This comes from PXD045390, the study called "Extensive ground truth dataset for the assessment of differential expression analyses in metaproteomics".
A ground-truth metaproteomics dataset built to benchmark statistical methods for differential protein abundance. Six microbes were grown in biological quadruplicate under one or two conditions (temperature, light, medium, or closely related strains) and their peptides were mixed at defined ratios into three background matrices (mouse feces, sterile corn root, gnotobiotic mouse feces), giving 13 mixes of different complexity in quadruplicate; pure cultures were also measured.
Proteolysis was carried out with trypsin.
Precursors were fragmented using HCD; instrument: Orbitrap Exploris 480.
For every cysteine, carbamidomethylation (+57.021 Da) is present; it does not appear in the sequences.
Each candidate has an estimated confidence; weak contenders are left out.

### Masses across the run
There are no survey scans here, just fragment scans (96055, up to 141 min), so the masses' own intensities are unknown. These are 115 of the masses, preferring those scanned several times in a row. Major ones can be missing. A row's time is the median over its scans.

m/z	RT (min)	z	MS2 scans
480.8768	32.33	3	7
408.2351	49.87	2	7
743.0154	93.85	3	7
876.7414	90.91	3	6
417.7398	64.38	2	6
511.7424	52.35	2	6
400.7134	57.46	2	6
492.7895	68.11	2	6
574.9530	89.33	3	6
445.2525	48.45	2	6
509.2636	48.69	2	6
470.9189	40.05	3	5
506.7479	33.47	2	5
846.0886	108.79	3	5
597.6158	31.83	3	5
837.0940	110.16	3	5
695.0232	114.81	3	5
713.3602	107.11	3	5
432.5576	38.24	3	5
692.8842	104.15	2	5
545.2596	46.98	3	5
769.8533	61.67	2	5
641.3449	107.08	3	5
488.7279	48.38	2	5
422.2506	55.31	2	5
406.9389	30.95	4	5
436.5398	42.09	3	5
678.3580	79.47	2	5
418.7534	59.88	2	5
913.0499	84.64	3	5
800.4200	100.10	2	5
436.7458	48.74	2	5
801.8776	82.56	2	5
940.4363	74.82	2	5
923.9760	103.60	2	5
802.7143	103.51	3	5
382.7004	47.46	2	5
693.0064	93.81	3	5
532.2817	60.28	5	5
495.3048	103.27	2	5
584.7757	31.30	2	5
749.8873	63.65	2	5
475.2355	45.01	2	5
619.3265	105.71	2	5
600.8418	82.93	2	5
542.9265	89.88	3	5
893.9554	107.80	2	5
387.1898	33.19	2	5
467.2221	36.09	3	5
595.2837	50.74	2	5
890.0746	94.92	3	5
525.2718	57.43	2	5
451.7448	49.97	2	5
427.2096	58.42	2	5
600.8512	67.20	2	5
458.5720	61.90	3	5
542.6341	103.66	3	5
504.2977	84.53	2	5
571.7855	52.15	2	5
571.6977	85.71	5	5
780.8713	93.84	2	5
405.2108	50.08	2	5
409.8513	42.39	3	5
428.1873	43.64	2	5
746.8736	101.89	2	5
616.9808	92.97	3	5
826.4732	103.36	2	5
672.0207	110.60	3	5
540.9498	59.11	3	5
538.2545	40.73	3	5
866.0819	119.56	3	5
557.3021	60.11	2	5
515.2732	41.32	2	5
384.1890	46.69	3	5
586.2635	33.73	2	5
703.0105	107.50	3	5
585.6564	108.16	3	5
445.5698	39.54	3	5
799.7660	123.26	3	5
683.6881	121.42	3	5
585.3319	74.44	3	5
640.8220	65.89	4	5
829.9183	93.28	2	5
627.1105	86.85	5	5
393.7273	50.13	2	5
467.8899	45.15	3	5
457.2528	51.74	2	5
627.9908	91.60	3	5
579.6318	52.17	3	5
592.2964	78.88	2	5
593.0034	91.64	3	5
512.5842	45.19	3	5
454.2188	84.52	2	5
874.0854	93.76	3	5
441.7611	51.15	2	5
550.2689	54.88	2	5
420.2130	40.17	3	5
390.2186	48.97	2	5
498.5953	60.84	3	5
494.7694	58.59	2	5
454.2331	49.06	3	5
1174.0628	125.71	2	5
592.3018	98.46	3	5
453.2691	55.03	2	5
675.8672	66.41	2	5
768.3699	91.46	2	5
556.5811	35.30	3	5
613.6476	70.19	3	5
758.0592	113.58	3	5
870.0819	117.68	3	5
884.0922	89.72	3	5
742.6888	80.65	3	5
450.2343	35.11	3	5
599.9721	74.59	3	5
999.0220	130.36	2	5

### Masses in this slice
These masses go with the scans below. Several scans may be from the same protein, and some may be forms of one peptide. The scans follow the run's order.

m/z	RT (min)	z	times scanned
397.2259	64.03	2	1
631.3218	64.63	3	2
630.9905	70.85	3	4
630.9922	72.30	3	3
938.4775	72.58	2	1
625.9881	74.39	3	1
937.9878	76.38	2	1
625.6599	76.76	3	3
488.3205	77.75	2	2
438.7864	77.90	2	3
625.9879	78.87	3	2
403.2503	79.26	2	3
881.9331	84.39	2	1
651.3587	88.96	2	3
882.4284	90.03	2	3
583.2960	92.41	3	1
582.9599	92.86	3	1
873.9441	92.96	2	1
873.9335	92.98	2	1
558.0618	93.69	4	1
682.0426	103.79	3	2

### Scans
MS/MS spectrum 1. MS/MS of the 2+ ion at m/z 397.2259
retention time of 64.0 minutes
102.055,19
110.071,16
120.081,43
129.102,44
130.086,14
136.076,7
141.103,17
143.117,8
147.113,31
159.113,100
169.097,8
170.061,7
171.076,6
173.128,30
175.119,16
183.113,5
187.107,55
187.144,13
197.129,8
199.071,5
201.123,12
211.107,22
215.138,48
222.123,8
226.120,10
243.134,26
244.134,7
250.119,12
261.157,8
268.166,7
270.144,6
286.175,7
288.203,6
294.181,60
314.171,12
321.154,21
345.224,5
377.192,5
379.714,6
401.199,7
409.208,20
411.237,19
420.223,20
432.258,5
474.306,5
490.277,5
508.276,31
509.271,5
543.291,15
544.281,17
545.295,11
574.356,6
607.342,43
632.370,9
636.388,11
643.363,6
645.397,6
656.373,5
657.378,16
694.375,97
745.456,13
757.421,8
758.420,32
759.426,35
Peptide: VSVVDFK
Est. probability: 99%
Protein: Glyceraldehyde-3-phosphate dehydrogenase (gap, Q1MC35, Rhizobium johnstonii)
Explained peaks:
imm. F	120.08
y1-H2O	129.10
y1-NH3	130.09
y1	147.11
a2	159.11
b2-H2O	169.10
b2	187.11
b3-H2O	268.17
b3	286.18
y2	294.18
VVD internal	314.17
SVVD internal	401.20
y3	409.21
y4	508.28
y5	607.34
y6	694.38

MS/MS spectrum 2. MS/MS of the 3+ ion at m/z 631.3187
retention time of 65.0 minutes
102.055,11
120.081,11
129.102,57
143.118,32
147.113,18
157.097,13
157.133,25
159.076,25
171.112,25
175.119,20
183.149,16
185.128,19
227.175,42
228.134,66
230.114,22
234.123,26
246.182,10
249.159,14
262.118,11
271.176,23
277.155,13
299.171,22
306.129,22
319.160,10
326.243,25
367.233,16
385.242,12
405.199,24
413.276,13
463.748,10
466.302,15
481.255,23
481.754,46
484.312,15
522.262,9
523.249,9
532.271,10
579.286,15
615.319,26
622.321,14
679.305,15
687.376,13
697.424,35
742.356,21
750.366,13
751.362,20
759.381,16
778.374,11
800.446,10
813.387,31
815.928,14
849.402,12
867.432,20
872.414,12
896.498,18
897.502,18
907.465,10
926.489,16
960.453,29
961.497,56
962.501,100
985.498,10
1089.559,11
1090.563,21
Peptide: KATTVGEINEAVM[Oxidation]AAAN[Deamidated]GK
Est. probability: 85%
Protein: Glyceraldehyde-3-phosphate dehydrogenase (gap, Q1MC35, Rhizobium johnstonii)
Explained peaks:
imm. E	102.06
y1-H2O	129.10
y1	147.11
y3	319.16
y6	532.27
y7	679.31
y8	778.37
b8	800.45
y9	849.40
y10-H2O	960.45

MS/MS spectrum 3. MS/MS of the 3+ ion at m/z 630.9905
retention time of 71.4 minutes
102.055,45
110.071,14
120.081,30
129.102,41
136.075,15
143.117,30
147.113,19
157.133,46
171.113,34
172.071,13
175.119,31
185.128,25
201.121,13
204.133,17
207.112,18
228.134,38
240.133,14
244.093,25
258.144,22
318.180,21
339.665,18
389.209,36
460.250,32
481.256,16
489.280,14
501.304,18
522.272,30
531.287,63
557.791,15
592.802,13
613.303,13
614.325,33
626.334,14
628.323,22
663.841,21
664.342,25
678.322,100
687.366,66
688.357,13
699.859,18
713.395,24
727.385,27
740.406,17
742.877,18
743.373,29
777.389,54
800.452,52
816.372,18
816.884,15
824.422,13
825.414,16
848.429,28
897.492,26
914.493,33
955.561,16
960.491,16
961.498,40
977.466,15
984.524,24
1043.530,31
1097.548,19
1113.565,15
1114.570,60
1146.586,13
Against scan 2, this peptide measures about 0.98 Da lighter. The peaks in common include that scan's b8 and y1. Shifted by that mass: scan 2's y3 to 318.18, y6 to 531.29, y7 to 678.32, y8 to 777.39, y9 to 848.43.
Peptide: KATTVGEINEAVM[Oxidation]AAANGK
Est. probability: 99%
Protein: Glyceraldehyde-3-phosphate dehydrogenase (gap, Q1MC35, Rhizobium johnstonii)
Explained peaks:
imm. E	102.06
y1-H2O	129.10
AV-CO internal	143.12
y1	147.11
AV internal	171.11
NG internal	172.07
TV internal	201.12
y2	204.13
IN internal	228.13
TVG-H2O internal	240.13
NE internal	244.09
TVG internal	258.14
y3	318.18
y7++	339.67
y4	389.21
y5	460.25
b5	501.30
b10++	522.27
y6	531.29
b11++	557.79
y7-CH4SO	614.33
y7	678.32
b7	687.37
y8-CH4SO	713.40
b15-H2O++	742.88
b15-NH3++	743.37
y8	777.39
b8	800.45
y9	848.43
b9	914.49
y10	977.47
b10	1043.53
b11-NH3	1097.55
b11	1114.57

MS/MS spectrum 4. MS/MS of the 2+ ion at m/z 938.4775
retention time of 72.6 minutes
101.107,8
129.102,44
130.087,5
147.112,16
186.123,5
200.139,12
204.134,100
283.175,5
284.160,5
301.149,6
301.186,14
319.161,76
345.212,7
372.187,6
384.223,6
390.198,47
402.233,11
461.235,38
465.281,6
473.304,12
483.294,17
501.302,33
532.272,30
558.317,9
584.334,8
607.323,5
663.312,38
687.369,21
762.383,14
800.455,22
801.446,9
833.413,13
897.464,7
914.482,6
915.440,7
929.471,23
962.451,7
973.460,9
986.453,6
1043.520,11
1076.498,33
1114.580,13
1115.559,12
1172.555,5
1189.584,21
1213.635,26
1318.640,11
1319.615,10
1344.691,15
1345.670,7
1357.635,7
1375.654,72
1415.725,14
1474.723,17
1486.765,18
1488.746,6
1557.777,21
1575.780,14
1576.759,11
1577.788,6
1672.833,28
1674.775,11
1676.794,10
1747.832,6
Relative to scan 2, the neutral mass is about 15.99 Da lighter. Recurring here: that scan's b8, y1, y3 and y6. Moved by the same mass: scan 2's y7 to 663.31, y8 to 762.38, y9 to 833.41.
Peptide: KATTVGEINEAVMAAAN[Deamidated]GK
Est. probability: 99%
Protein: Glyceraldehyde-3-phosphate dehydrogenase (gap, Q1MC35, Rhizobium johnstonii)
Explained peaks:
a1	101.11
y1-H2O	129.10
y1-NH3	130.09
y1	147.11
y2-H2O	186.12
b2	200.14
y2	204.13
b3-H2O	283.18
b3-NH3	284.16
y3-H2O	301.15
b3	301.19
y3	319.16
y4-H2O	372.19
b4-H2O	384.22
y4	390.20
b4	402.23
y5	461.24
a5	473.30
b5-H2O	483.29
b5	501.30
y6	532.27
b6	558.32
b12++	607.32
y7	663.31
b7	687.37
y8	762.38
b8	800.46
y9	833.41
b9-NH3	897.46
b9	914.48
parent-H2O++	929.47
y10	962.45
b10	1043.52
y11	1076.50
b11	1114.58
y12-NH3	1172.56
y12	1189.58
b12	1213.64
y13	1318.64
b13	1344.69
y14-H2O	1357.64
y14	1375.65
b14	1415.73
y15	1474.72
b15	1486.77
b16	1557.78
y16	1575.78
b17	1672.83
y17	1676.79
y18	1747.83

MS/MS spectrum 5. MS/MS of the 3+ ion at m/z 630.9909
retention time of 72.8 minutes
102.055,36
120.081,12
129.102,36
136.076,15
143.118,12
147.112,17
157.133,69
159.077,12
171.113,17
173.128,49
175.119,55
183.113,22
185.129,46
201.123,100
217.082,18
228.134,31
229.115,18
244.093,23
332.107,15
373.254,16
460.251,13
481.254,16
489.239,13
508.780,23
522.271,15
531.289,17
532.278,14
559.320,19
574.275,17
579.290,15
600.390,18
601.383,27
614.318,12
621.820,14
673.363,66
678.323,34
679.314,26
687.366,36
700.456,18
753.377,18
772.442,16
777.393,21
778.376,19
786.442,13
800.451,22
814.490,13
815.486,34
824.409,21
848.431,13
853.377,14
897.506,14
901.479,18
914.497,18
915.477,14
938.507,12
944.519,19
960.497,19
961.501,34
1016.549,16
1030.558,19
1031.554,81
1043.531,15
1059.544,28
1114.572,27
Same precursor as scan 3. Shared peaks include scan 3's b10++, b11, y1, y5, y6, y7, y8 and y9.
Peptide: KATTVGEINEAVM[Oxidation]AAANGK
Est. probability: 99%
Protein: Glyceraldehyde-3-phosphate dehydrogenase (gap, Q1MC35, Rhizobium johnstonii)
Explained peaks:
imm. E	102.06
y1-H2O	129.10
y1	147.11
b2-NH3	183.11
y5	460.25
y10++	489.24
b10++	522.27
y6	531.29
y7	678.32
b7	687.37
y8	777.39
b8	800.45
y9	848.43
b9	914.50
b10	1043.53
b11	1114.57

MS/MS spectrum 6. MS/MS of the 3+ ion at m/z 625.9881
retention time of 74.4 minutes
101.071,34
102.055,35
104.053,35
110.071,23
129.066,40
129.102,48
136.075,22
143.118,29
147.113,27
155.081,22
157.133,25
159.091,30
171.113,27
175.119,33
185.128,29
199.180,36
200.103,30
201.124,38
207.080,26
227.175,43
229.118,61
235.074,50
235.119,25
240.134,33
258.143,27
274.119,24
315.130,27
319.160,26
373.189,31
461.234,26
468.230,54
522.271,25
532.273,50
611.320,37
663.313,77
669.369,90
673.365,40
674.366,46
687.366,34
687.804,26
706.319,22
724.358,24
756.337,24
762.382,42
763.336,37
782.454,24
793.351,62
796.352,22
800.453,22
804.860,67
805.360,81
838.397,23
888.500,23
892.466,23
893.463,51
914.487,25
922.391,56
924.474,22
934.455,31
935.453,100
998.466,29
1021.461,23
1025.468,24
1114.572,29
Same neutral mass as scan 4, at another charge, but 2 min later. Shared peaks include scan 4's b9, b11, y1, y3, y5, y6, y7 and y8.
Peptide: KATTVGEINEAVMAAAN[Deamidated]GK
Est. probability: 95%
Protein: Glyceraldehyde-3-phosphate dehydrogenase (gap, Q1MC35, Rhizobium johnstonii)
Explained peaks:
imm. E	102.06
imm. M	104.05
y1-H2O	129.10
y1	147.11
TVG-H2O internal	240.13
TVG internal	258.14
MAA internal	274.12
NEA internal	315.13
y3	319.16
AVMA internal	373.19
y5	461.23
b10++	522.27
y6	532.27
y7	663.31
b7	687.37
y8	762.38
b8	800.45
b9	914.49
b11	1114.57

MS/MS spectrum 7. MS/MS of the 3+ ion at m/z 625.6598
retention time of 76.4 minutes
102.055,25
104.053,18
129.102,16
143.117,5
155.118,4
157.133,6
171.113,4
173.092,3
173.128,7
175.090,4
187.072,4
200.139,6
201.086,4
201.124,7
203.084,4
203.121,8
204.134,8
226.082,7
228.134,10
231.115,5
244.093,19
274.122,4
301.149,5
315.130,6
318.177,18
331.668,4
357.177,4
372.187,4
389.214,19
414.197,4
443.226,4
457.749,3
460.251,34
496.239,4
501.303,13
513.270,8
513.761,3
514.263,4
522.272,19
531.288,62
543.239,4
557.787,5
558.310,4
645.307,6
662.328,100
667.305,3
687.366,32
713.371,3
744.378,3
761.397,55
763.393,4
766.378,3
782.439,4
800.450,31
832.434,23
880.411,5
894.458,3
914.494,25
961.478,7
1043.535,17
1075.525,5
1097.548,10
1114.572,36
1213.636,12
Compared with scan 4, the neutral mass is about 0.98 Da lighter. Shared peaks include that scan's b5, b7, b8, b9, b10, b11, b12 and y2. Moved by the same mass: scan 4's y3 to 318.18, y4 to 389.21, y5 to 460.25, y6 to 531.29, y7 to 662.33.
Peptide: KATTVGEINEAVMAAANGK
Est. probability: 99%
Protein: Glyceraldehyde-3-phosphate dehydrogenase (gap, Q1MC35, Rhizobium johnstonii)
Explained peaks:
imm. E	102.06
imm. M	104.05
y1-H2O	129.10
AV-CO internal	143.12
AV internal	171.11
AT internal	173.09
TV-CO internal	173.13
MA-CO internal	175.09
GE internal	187.07
b2	200.14
EA internal	201.09
TV internal	201.12
MA internal	203.08
VM-CO internal	203.12
y2	204.13
NE-H2O internal	226.08
IN internal	228.13
VM internal	231.12
NE internal	244.09
MAA internal	274.12
y3-NH3	301.15
NEA internal	315.13
y3	318.18
y7++	331.67
EIN internal	357.18
y4-NH3	372.19
y4	389.21
GEIN internal	414.20
y5-NH3	443.23
b9++	457.75
y5	460.25
b5	501.30
b10-H2O++	513.27
b10-NH3++	513.76
y6-NH3	514.26
b10++	522.27
y6	531.29
b11++	557.79
y7-NH3	645.31
y7	662.33
b7	687.37
y8	761.40
b8-H2O	782.44
b8	800.45
y9	832.43
b9	914.49
y10	961.48
b10	1043.54
y11	1075.53
b11-NH3	1097.55
b11	1114.57
b12	1213.64

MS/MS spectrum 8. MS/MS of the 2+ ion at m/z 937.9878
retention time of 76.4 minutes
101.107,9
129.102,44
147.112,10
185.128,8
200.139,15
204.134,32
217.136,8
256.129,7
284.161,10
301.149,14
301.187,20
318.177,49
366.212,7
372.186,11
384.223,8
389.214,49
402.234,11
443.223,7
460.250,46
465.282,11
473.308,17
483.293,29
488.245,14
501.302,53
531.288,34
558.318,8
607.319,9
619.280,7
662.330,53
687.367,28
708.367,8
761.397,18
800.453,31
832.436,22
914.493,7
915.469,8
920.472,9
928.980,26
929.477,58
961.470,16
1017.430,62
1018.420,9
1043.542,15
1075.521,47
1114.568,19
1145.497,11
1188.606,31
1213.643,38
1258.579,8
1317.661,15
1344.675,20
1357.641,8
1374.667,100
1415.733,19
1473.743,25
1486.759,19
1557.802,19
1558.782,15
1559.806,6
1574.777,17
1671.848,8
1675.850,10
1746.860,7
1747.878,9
The same neutral mass as scan 7, in a different charge state and at about the same time. Shared peaks include scan 7's y4, y5, y6, y7, y8, y9, y10 and y11.
Peptide: KATTVGEINEAVMAAANGK
Est. probability: 99%
Protein: Glyceraldehyde-3-phosphate dehydrogenase (gap, Q1MC35, Rhizobium johnstonii)
Explained peaks:
a1	101.11
y1-H2O	129.10
y1	147.11
b2	200.14
y2	204.13
b3-NH3	284.16
y3-NH3	301.15
b3	301.19
y3	318.18
y4-NH3	372.19
b4-H2O	384.22
y4	389.21
b4	402.23
y5-NH3	443.22
y5	460.25
a5	473.31
b5-H2O	483.29
b5	501.30
y6	531.29
b6	558.32
b12++	607.32
y7	662.33
b7	687.37
b14++	708.37
y8	761.40
b8	800.45
y9	832.44
b9	914.49
parent-H2O++	928.98
parent-NH3++	929.48
y10	961.47
b10	1043.54
y11	1075.52
b11	1114.57
y12	1188.61
b12	1213.64
y13	1317.66
b13	1344.68
y14-NH3	1357.64
y14	1374.67
b14	1415.73
y15	1473.74
b15	1486.76
b16	1557.80
y16	1574.78
b17	1671.85
y17	1675.85
y18	1746.86
y18 isotope	1747.88
Likely also present: MITSGELQPGDEMPSER/2 at m/z 938.92, with y4 488.25, b6 619.28, y9 1017.43, y11 1258.58

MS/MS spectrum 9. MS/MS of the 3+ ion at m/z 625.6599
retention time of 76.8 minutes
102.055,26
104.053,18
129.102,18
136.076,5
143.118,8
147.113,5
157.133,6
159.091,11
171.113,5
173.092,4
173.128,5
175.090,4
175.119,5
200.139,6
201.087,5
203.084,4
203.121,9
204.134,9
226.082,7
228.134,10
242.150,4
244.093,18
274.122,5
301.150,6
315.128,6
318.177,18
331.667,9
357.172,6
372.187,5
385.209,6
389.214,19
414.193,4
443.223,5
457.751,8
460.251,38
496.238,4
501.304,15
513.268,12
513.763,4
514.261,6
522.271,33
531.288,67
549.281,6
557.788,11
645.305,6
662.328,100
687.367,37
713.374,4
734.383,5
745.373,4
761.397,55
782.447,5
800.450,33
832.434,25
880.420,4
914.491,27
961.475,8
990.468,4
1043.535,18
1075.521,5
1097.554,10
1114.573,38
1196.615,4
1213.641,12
The same precursor as scan 7 and at about the same time. Shared peaks include scan 7's y5, y6, y7, y7++, y8, y9, y10 and y11.
Peptide: KATTVGEINEAVMAAANGK
Est. probability: 99%
Protein: Glyceraldehyde-3-phosphate dehydrogenase (gap, Q1MC35, Rhizobium johnstonii)
Explained peaks:
imm. E	102.06
imm. M	104.05
y1-H2O	129.10
AV-CO internal	143.12
y1	147.11
AV internal	171.11
AT internal	173.09
MA-CO internal	175.09
b2	200.14
EA internal	201.09
MA internal	203.08
y2	204.13
NE-H2O internal	226.08
IN internal	228.13
b5-H2O++	242.15
NE internal	244.09
MAA internal	274.12
y3-NH3	301.15
NEA internal	315.13
y3	318.18
y7++	331.67
y4-NH3	372.19
b4-NH3	385.21
y4	389.21
y5-NH3	443.22
b9++	457.75
y5	460.25
b5	501.30
b10-H2O++	513.27
b10-NH3++	513.76
y6-NH3	514.26
b10++	522.27
y6	531.29
b11-NH3++	549.28
b11++	557.79
y7-NH3	645.31
y7	662.33
b7	687.37
y8	761.40
b8-H2O	782.45
b8	800.45
y9	832.43
b9	914.49
y10	961.48
b10	1043.54
y11	1075.52
b11-NH3	1097.55
b11	1114.57
b12-NH3	1196.62
b12	1213.64

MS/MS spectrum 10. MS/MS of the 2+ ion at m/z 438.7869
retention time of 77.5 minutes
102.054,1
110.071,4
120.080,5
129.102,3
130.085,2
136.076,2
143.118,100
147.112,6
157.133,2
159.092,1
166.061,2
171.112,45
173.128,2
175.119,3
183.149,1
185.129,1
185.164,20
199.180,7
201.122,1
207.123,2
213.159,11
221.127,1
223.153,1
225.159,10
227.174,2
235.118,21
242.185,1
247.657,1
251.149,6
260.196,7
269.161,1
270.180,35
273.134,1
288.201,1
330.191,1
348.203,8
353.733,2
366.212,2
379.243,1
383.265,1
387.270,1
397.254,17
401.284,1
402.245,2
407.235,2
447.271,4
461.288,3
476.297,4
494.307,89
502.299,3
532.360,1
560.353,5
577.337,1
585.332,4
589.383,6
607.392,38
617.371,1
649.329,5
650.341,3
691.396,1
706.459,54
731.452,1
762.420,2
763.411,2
Peptide: GLVLPHLK
Est. probability: 99%
Protein: Glyceraldehyde-3-phosphate dehydrogenase (gap, Q1MC35, Rhizobium johnstonii)
Explained peaks:
imm. H	110.07
y1-H2O	129.10
y1-NH3	130.09
a2	143.12
y1	147.11
b2	171.11
LV-CO internal	185.16
PH-CO internal	207.12
LV internal	213.16
HL-CO internal	223.15
PH internal	235.12
a3	242.19
y4++	247.66
HL internal	251.15
y2	260.20
b3	270.18
LPH internal	348.20
y6++	353.73
y3-H2O	379.24
b4	383.27
y3	397.25
VLPH internal	447.27
LPHL internal	461.29
y4-H2O	476.30
y4	494.31
a6	589.38
y5	607.39
b6	617.37
y6	706.46

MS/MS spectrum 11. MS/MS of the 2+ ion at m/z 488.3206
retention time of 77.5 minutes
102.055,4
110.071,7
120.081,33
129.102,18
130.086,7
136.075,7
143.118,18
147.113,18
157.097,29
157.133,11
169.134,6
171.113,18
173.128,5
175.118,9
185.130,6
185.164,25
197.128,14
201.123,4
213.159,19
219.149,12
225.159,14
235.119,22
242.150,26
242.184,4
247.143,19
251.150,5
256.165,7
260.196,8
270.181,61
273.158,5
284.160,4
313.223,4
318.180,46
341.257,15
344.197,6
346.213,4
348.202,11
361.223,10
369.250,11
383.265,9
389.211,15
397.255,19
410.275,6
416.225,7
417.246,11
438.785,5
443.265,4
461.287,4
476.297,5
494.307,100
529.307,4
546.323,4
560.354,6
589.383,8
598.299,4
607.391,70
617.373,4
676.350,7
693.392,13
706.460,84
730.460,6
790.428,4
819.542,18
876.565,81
Relative to scan 10, the neutral mass is about 99.07 Da heavier. Recurring here: that scan's y1, y2, y3, y4, y5 and y6. Shifted by that mass: scan 10's b2 to 270.18 (b3 here), b3 to 369.25 (b4 here).
Peptide: VGLVLPHLK
Est. probability: 99%
Protein: Glyceraldehyde-3-phosphate dehydrogenase (gap, Q1MC35, Rhizobium johnstonii)
Explained peaks:
imm. H	110.07
a2	129.10
y1-NH3	130.09
GL-CO internal	143.12
y1	147.11
b2	157.10
GL internal	171.11
LV-CO internal	185.16
LV internal	213.16
PH internal	235.12
a3	242.18
HL internal	251.15
y2	260.20
b3	270.18
LPH internal	348.20
b4	369.25
GLVL internal	383.27
y3	397.26
y7++	410.28
y8++	438.79
LPHL internal	461.29
y4-H2O	476.30
y4	494.31
y5	607.39
y6	706.46
y7	819.54
y8	876.57

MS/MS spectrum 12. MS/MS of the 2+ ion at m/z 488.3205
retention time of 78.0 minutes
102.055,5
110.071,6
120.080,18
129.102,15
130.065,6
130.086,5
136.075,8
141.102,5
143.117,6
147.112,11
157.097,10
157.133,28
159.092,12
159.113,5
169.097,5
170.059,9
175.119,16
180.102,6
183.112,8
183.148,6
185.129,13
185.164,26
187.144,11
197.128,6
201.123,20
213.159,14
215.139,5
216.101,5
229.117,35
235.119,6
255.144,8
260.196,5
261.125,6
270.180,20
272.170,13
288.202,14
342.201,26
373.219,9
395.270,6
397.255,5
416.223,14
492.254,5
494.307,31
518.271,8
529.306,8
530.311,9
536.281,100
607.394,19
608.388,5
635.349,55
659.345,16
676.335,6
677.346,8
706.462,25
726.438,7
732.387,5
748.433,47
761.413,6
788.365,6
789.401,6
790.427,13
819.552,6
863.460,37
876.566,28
Same precursor as scan 11 and at about the same time. Shared peaks include scan 11's b3, y1, y2, y3, y4, y5, y6 and y8.
Peptide: VGLVLPHLK
Est. probability: 99%
Protein: Glyceraldehyde-3-phosphate dehydrogenase (gap, Q1MC35, Rhizobium johnstonii)
Explained peaks:
imm. H	110.07
a2	129.10
y1-NH3	130.09
y1	147.11
b2	157.10
y2	260.20
b3	270.18
y3	397.26
y4	494.31
y5	607.39
y6	706.46
y8	876.57

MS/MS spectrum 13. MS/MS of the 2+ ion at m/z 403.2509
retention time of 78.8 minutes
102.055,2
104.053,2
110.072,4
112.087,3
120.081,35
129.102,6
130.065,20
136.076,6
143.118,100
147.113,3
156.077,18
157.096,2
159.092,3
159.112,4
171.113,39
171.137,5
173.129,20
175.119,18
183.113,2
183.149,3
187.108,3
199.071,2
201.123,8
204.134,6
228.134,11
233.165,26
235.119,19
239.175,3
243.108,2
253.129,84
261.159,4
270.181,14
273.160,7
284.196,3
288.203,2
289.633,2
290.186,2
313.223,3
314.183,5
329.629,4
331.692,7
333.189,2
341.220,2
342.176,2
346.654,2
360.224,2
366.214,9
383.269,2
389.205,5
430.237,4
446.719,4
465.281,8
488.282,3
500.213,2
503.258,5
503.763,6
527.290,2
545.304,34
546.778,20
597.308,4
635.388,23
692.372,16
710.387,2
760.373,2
Peptide: AVGLVLPH
Est. probability: 99%
Protein: Glyceraldehyde-3-phosphate dehydrogenase (gap, Q1MC35, Rhizobium johnstonii)
Explained peaks:
imm. H	110.07
VG-CO internal	129.10
a2	143.12
y1	156.08
VG internal	157.10
b2	171.11
b3	228.13
y2-H2O	235.12
y2	253.13
VGL internal	270.18
a4	313.22
b4	341.22
y3	366.21
y4	465.28
y6	635.39

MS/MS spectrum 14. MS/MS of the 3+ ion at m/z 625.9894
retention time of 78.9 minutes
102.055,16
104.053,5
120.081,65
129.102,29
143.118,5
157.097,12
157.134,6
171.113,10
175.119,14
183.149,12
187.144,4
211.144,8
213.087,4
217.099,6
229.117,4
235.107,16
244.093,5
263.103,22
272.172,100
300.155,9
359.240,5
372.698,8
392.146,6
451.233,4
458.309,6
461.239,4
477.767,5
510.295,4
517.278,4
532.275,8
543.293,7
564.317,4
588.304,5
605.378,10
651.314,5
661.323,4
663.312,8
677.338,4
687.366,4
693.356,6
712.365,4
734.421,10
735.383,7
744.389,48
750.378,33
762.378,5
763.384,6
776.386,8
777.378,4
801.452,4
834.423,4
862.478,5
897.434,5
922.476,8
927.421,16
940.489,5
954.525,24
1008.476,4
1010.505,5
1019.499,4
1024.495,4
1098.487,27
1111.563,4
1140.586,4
Peptide: KATTVGEINEAVMAAAN[Deamidated]GK
Est. probability: 25%
Protein: Glyceraldehyde-3-phosphate dehydrogenase (gap, Q1MC35, Rhizobium johnstonii), if the peptide is right
Explained peaks:
imm. E	102.06
imm. M	104.05
y1-H2O	129.10
y5	461.24
y6	532.28
y13-NH3++	651.31
y7	663.31
b7	687.37
b15-NH3++	735.38
y8	762.38

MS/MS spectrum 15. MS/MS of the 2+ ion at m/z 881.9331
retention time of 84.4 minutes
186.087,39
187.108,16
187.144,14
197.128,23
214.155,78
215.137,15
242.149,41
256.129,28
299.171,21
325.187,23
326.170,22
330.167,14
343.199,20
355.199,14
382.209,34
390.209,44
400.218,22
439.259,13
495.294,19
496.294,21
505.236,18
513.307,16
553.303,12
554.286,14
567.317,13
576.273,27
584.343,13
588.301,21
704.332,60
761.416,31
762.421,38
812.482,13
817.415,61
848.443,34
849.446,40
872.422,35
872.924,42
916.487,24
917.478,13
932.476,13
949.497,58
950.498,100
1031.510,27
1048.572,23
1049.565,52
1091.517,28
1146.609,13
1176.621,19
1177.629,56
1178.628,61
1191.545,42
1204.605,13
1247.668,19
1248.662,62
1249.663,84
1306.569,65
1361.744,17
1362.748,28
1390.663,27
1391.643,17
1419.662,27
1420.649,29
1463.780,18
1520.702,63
Peptide: QITLDCDVIQADGGTR isolated at M+1
Est. probability: 90%
Protein: Ribonuclease PH (rph, Q1MMD1, Rhizobium johnstonii)
Explained peaks:
a2	214.16
b2	242.15
b3-H2O	325.19
b3-NH3	326.17
TLD internal	330.17
b3	343.20
y4	390.21
b4-NH3	439.26
y5	505.24
b5-H2O	553.30
b5-NH3	554.29
y6	576.27
y7	704.33
y8	817.42
parent-H2O++	872.42
parent-H2O++ isotope	872.92
y9	916.49
y10	1031.51
y11	1191.55
y12	1306.57
y13	1419.66
y14	1520.70
Likely also present: ANITLAQVTSPTSVTTR/2 at m/z 880.48, with b2 186.09, b3 299.17, b4 400.22, b6 584.34, y7 761.42, y8 848.44, y9 949.50, y11 1176.62

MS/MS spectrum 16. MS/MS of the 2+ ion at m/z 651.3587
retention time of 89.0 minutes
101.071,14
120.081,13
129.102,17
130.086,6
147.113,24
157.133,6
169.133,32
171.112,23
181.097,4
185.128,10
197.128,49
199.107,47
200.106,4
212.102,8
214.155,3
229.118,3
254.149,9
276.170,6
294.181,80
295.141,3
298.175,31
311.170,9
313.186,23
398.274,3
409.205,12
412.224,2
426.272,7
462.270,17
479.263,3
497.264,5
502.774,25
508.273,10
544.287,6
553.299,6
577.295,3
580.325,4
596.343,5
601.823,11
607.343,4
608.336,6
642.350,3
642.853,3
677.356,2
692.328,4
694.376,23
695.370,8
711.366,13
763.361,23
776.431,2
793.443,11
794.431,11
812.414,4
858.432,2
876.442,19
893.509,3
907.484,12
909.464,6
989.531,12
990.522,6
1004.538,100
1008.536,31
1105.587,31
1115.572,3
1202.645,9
Relative to scan 1, this peptide measures about 508.27 Da heavier. Recurring here: scan 1's y1, y2, y3, y4, y5 and y6. Shifted by that mass: that scan's b2 to 695.37 (b7 here).
Peptide: VPTPNVSVVDFK
Est. probability: 99%
Protein: Glyceraldehyde-3-phosphate dehydrogenase (gap, Q1MC35, Rhizobium johnstonii)
Explained peaks:
imm. F	120.08
y1-H2O	129.10
y1-NH3	130.09
y1	147.11
a2	169.13
PT-CO internal	171.11
PT-H2O internal	181.10
b2	197.13
PT internal	199.11
PN internal	212.10
y2-H2O	276.17
y2	294.18
b3	298.18
PNV internal	311.17
y3	409.21
y9++	502.77
y4	508.27
y10-H2O++	544.29
y10++	553.30
PNVSVV internal	596.34
y11++	601.82
y5	607.34
b6	608.34
parent-H2O++	642.35
parent-H2O++ isotope	642.85
b7-H2O	677.36
y6	694.38
b7	695.37
b8-H2O	776.43
y7	793.44
b9	893.51
y8	907.48
b10-H2O	990.52
y9	1004.54
b10	1008.54
y10	1105.59
y11	1202.65

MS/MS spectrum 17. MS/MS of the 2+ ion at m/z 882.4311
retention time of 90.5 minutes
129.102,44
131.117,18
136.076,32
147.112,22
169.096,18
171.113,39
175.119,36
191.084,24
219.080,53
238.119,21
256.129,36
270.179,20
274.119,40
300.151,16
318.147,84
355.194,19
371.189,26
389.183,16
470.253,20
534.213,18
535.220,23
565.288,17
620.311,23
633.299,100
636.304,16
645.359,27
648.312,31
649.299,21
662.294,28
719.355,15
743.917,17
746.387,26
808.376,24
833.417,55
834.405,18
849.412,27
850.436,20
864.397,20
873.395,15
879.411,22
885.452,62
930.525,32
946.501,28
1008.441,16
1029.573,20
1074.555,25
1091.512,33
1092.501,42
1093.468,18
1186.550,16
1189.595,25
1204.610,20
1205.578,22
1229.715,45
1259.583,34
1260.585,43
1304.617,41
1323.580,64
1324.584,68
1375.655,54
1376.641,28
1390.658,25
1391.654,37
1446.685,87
Peptide: ATTVGEINEAVM[Oxidation]AAAN[Deamidated]GK
Est. probability: 60%
Protein: Glyceraldehyde-3-phosphate dehydrogenase (gap, Q1MC35, Rhizobium johnstonii), if the peptide is right
Explained peaks:
y1-H2O	129.10
y1	147.11
b3-H2O	256.13
b4-H2O	355.19
y9	849.41
y11	1092.50
y12	1205.58
y14	1391.65

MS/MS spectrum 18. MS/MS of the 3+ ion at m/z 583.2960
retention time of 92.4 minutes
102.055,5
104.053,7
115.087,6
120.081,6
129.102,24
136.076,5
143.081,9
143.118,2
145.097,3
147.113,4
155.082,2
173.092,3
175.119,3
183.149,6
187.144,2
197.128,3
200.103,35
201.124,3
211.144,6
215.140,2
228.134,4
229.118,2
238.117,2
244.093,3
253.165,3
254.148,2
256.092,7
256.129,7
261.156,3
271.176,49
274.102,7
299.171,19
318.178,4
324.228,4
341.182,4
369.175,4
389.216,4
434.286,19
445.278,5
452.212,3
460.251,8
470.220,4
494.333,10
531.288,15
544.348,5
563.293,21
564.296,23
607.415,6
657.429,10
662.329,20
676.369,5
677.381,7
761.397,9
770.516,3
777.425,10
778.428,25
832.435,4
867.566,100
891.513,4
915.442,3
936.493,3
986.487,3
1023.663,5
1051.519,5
Peptide: ATTVGEINEAVMAAANGK isolated at M+1
Est. probability: 99%
Protein: Glyceraldehyde-3-phosphate dehydrogenase (gap, Q1MC35, Rhizobium johnstonii)
Explained peaks:
imm. E	102.06
imm. M	104.05
y1-H2O	129.10
a2	145.10
y1	147.11
b2-H2O	155.08
b2	173.09
b3-H2O	256.13
y3	318.18
y4	389.22
y5	460.25
y6	531.29
y7	662.33
y8	761.40
y9	832.44
b9	915.44
b10	986.49

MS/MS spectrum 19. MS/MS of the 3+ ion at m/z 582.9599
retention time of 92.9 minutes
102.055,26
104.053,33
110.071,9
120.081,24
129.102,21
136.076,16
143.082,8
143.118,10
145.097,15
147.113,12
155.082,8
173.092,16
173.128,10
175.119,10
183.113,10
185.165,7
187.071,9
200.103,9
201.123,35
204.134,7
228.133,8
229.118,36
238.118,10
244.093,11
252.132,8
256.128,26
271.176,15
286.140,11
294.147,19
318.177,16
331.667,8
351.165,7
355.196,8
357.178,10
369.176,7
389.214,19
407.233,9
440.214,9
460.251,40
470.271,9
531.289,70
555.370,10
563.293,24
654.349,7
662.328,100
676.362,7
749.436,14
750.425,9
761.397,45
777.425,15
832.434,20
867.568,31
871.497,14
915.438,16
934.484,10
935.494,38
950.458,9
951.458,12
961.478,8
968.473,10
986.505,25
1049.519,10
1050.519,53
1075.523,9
Against scan 7, this peptide measures about 128.10 Da lighter. Shared peaks include that scan's y5, y6, y7, y7++, y8, y9, y10 and y11. Moved by the same mass: that scan's b10 to 915.44 (b9 here).
Peptide: ATTVGEINEAVMAAANGK
Est. probability: 99%
Protein: Glyceraldehyde-3-phosphate dehydrogenase (gap, Q1MC35, Rhizobium johnstonii)
Explained peaks:
imm. E	102.06
imm. M	104.05
y1-H2O	129.10
AA internal	143.08
a2	145.10
y1	147.11
b2-H2O	155.08
b2	173.09
TV-CO internal	173.13
TV-H2O internal	183.11
GE internal	187.07
TV internal	201.12
y2	204.13
IN internal	228.13
NE internal	244.09
b3-H2O	256.13
y3	318.18
y7++	331.67
b4-H2O	355.20
EIN internal	357.18
y4	389.21
y5	460.25
y6	531.29
b7-H2O	654.35
y7	662.33
y8	761.40
y9	832.43
b9	915.44
y10	961.48
b10-H2O	968.47
y11	1075.52
Likely also present: IDGEDLLIM[Oxidation]K/2 at m/z 581.80, with b2 229.12, b3 286.14, y2 294.15, y3 407.23, y8 934.48, y9 1049.52

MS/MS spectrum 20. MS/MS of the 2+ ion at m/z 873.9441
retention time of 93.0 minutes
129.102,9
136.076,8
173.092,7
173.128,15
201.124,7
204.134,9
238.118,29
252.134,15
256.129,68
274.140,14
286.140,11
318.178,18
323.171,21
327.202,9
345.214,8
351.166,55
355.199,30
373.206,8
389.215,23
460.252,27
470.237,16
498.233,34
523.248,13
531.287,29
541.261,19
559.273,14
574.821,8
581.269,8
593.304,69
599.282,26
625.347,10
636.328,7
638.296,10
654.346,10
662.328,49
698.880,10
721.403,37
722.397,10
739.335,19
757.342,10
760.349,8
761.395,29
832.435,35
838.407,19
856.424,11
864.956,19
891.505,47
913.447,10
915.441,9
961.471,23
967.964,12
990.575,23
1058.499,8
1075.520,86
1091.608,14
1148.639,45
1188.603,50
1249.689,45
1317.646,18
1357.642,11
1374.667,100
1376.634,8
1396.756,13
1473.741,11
Same neutral mass as scan 19, in a different charge state and at about the same time. The peaks in common include that scan's y4, y5, y6, y7, y8, y9, y10 and y11.
Peptide: ATTVGEINEAVMAAANGK
Est. probability: 90%
Protein: Glyceraldehyde-3-phosphate dehydrogenase (gap, Q1MC35, Rhizobium johnstonii)
Explained peaks:
y1-H2O	129.10
b2	173.09
TV-CO internal	173.13
TV internal	201.12
y2	204.13
b3-H2O	256.13
b3	274.14
VGE internal	286.14
y3	318.18
a4	345.21
b4-H2O	355.20
b4	373.21
y4	389.22
y5	460.25
y6	531.29
b6-H2O	541.26
b6	559.27
b7-H2O	654.35
y7	662.33
y8	761.40
y9	832.44
y17++	838.41
b9	915.44
y10	961.47
y11-NH3	1058.50
y11	1075.52
y12	1188.60
y13	1317.65
y14-NH3	1357.64
y14	1374.67
y15	1473.74

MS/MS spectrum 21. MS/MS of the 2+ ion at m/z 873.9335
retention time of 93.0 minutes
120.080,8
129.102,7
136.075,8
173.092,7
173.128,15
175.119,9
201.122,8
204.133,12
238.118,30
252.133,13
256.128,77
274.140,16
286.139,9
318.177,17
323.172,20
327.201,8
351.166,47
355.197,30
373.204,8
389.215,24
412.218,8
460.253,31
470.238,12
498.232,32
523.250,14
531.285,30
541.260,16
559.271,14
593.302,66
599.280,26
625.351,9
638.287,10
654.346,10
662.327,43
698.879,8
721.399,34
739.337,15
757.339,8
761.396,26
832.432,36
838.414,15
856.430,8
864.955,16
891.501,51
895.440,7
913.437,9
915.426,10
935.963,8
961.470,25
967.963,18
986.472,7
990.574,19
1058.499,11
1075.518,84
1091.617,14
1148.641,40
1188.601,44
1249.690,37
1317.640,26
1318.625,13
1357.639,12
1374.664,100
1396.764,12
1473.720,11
The same neutral mass as scan 19, in a different charge state and at about the same time. Recurring here: scan 19's y4, y5, y6, y7, y8, y9, y10 and y11.
Peptide: ATTVGEINEAVMAAANGK
Est. probability: 99%
Protein: Glyceraldehyde-3-phosphate dehydrogenase (gap, Q1MC35, Rhizobium johnstonii)
Explained peaks:
y1-H2O	129.10
b2	173.09
TV-CO internal	173.13
TV internal	201.12
y2	204.13
b3-H2O	256.13
b3	274.14
VGE internal	286.14
y3	318.18
b4-H2O	355.20
b4	373.20
y4	389.22
b5-H2O	412.22
y5	460.25
y6	531.29
b6-H2O	541.26
b6	559.27
b7-H2O	654.35
y7	662.33
y8	761.40
y9	832.43
y17++	838.41
b9	915.43
y10	961.47
b10	986.47
y11-NH3	1058.50
y11	1075.52
y12	1188.60
y13	1317.64
y14-NH3	1357.64
y14	1374.66
y15	1473.72

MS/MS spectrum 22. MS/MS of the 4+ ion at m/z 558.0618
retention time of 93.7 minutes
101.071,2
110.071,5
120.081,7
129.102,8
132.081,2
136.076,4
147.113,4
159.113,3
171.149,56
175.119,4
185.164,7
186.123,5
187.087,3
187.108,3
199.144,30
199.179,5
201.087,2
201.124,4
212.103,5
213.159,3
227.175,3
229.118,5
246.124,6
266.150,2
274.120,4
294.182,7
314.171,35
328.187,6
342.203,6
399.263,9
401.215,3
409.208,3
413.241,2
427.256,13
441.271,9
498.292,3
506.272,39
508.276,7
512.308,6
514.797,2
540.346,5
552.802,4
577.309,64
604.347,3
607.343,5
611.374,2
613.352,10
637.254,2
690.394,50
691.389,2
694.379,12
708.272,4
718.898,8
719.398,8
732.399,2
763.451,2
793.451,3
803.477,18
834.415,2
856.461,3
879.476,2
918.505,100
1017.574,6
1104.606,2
Against scan 16, this peptide measures about 927.52 Da heavier. Recurring here: scan 16's y1, y2, y3, y4, y5, y6 and y7.
Peptide: GKLDGTSIRVPTPNVSVVDFK
Est. probability: 90%
Protein: Glyceraldehyde-3-phosphate dehydrogenase (gap, Q1MC35, Rhizobium johnstonii)
Explained peaks:
imm. F	120.08
y1-H2O	129.10
y1	147.11
b2	186.12
y2	294.18
y3	409.21
y4	508.28
b12-H2O++	604.35
y5	607.34
b12++	613.35
y6	694.38
b14++	718.90
b14++ isotope	719.40
y7	793.45

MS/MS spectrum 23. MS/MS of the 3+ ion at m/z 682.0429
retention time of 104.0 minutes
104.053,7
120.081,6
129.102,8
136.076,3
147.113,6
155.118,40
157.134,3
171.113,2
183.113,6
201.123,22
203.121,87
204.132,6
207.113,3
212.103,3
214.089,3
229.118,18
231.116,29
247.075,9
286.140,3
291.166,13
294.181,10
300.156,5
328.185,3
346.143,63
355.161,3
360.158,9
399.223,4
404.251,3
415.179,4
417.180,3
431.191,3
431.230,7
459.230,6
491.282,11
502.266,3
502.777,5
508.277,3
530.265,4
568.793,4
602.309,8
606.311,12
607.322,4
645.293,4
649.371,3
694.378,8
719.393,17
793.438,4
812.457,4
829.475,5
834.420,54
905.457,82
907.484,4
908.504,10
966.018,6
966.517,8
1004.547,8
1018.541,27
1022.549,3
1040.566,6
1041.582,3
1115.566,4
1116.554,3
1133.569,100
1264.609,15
Compared with scan 22, this peptide measures about 185.11 Da lighter. Shared peaks include that scan's y1, y2, y4, y6 and y7.
Peptide: LDGTSIRVPTPNVSVVDFK
Est. probability: 99%
Protein: Glyceraldehyde-3-phosphate dehydrogenase (gap, Q1MC35, Rhizobium johnstonii)
Explained peaks:
imm. F	120.08
y1-H2O	129.10
y1	147.11
a2	201.12
b2	229.12
b3	286.14
y2	294.18
y9++	502.78
y4	508.28
y6	694.38
b14++	719.39
y7	793.44
y15++	829.48
y8	907.48
y17++	908.50
y18++	966.02
y18++ isotope	966.52
y9	1004.55
b10-H2O	1022.55
b10	1040.57
Likely also present: VMDLADLDSLSGK/2 at m/z 682.34, with b2 231.12, y3 291.17, b3 346.14, y4 404.25, b4 459.23, y5 491.28, b5 530.27, y6 606.31, b6 645.29, y8 834.42, y9 905.46, y10 1018.54, y11 1133.57, y12 1264.61

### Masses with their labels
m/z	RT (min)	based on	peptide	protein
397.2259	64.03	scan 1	VSVVDFK	gap
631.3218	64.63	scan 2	KATTVGEINEAVM[Oxidation]AAAN[Deamidated]GK	gap
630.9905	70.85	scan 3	KATTVGEINEAVM[Oxidation]AAANGK	gap
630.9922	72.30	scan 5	KATTVGEINEAVM[Oxidation]AAANGK	gap
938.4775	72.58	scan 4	KATTVGEINEAVMAAAN[Deamidated]GK	gap
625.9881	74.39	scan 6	KATTVGEINEAVMAAAN[Deamidated]GK	gap
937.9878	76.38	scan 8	KATTVGEINEAVMAAANGK	gap
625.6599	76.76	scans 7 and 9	KATTVGEINEAVMAAANGK	gap
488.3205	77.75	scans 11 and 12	VGLVLPHLK	gap
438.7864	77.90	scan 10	GLVLPHLK	gap
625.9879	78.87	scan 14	KATTVGEINEAVMAAAN[Deamidated]GK (only a guess)	gap, if the peptide is right
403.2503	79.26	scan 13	AVGLVLPH	gap
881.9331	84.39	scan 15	QITLDCDVIQADGGTR isolated at M+1	rph
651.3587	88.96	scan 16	VPTPNVSVVDFK	gap
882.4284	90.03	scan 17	ATTVGEINEAVM[Oxidation]AAAN[Deamidated]GK (uncertain)	gap, if the peptide is right
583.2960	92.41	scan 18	ATTVGEINEAVMAAANGK isolated at M+1	gap
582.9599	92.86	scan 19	ATTVGEINEAVMAAANGK	gap
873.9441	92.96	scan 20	ATTVGEINEAVMAAANGK	gap
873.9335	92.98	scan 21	ATTVGEINEAVMAAANGK	gap
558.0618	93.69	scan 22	GKLDGTSIRVPTPNVSVVDFK	gap
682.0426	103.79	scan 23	LDGTSIRVPTPNVSVVDFK	gap

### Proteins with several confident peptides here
- Scans 1, 2, 3, 4, 5, 6, 7, 8, 9, 10, 11, 12, 13, 16, 18, 19, 20, 21, 22 and 23: 9 peptides of Glyceraldehyde-3-phosphate dehydrogenase (gap, Q1MC35, Rhizobium johnstonii). These scans cover residues 217-247 and 252-270 of its 336 residues. Scans 14 and 17 may belong here too.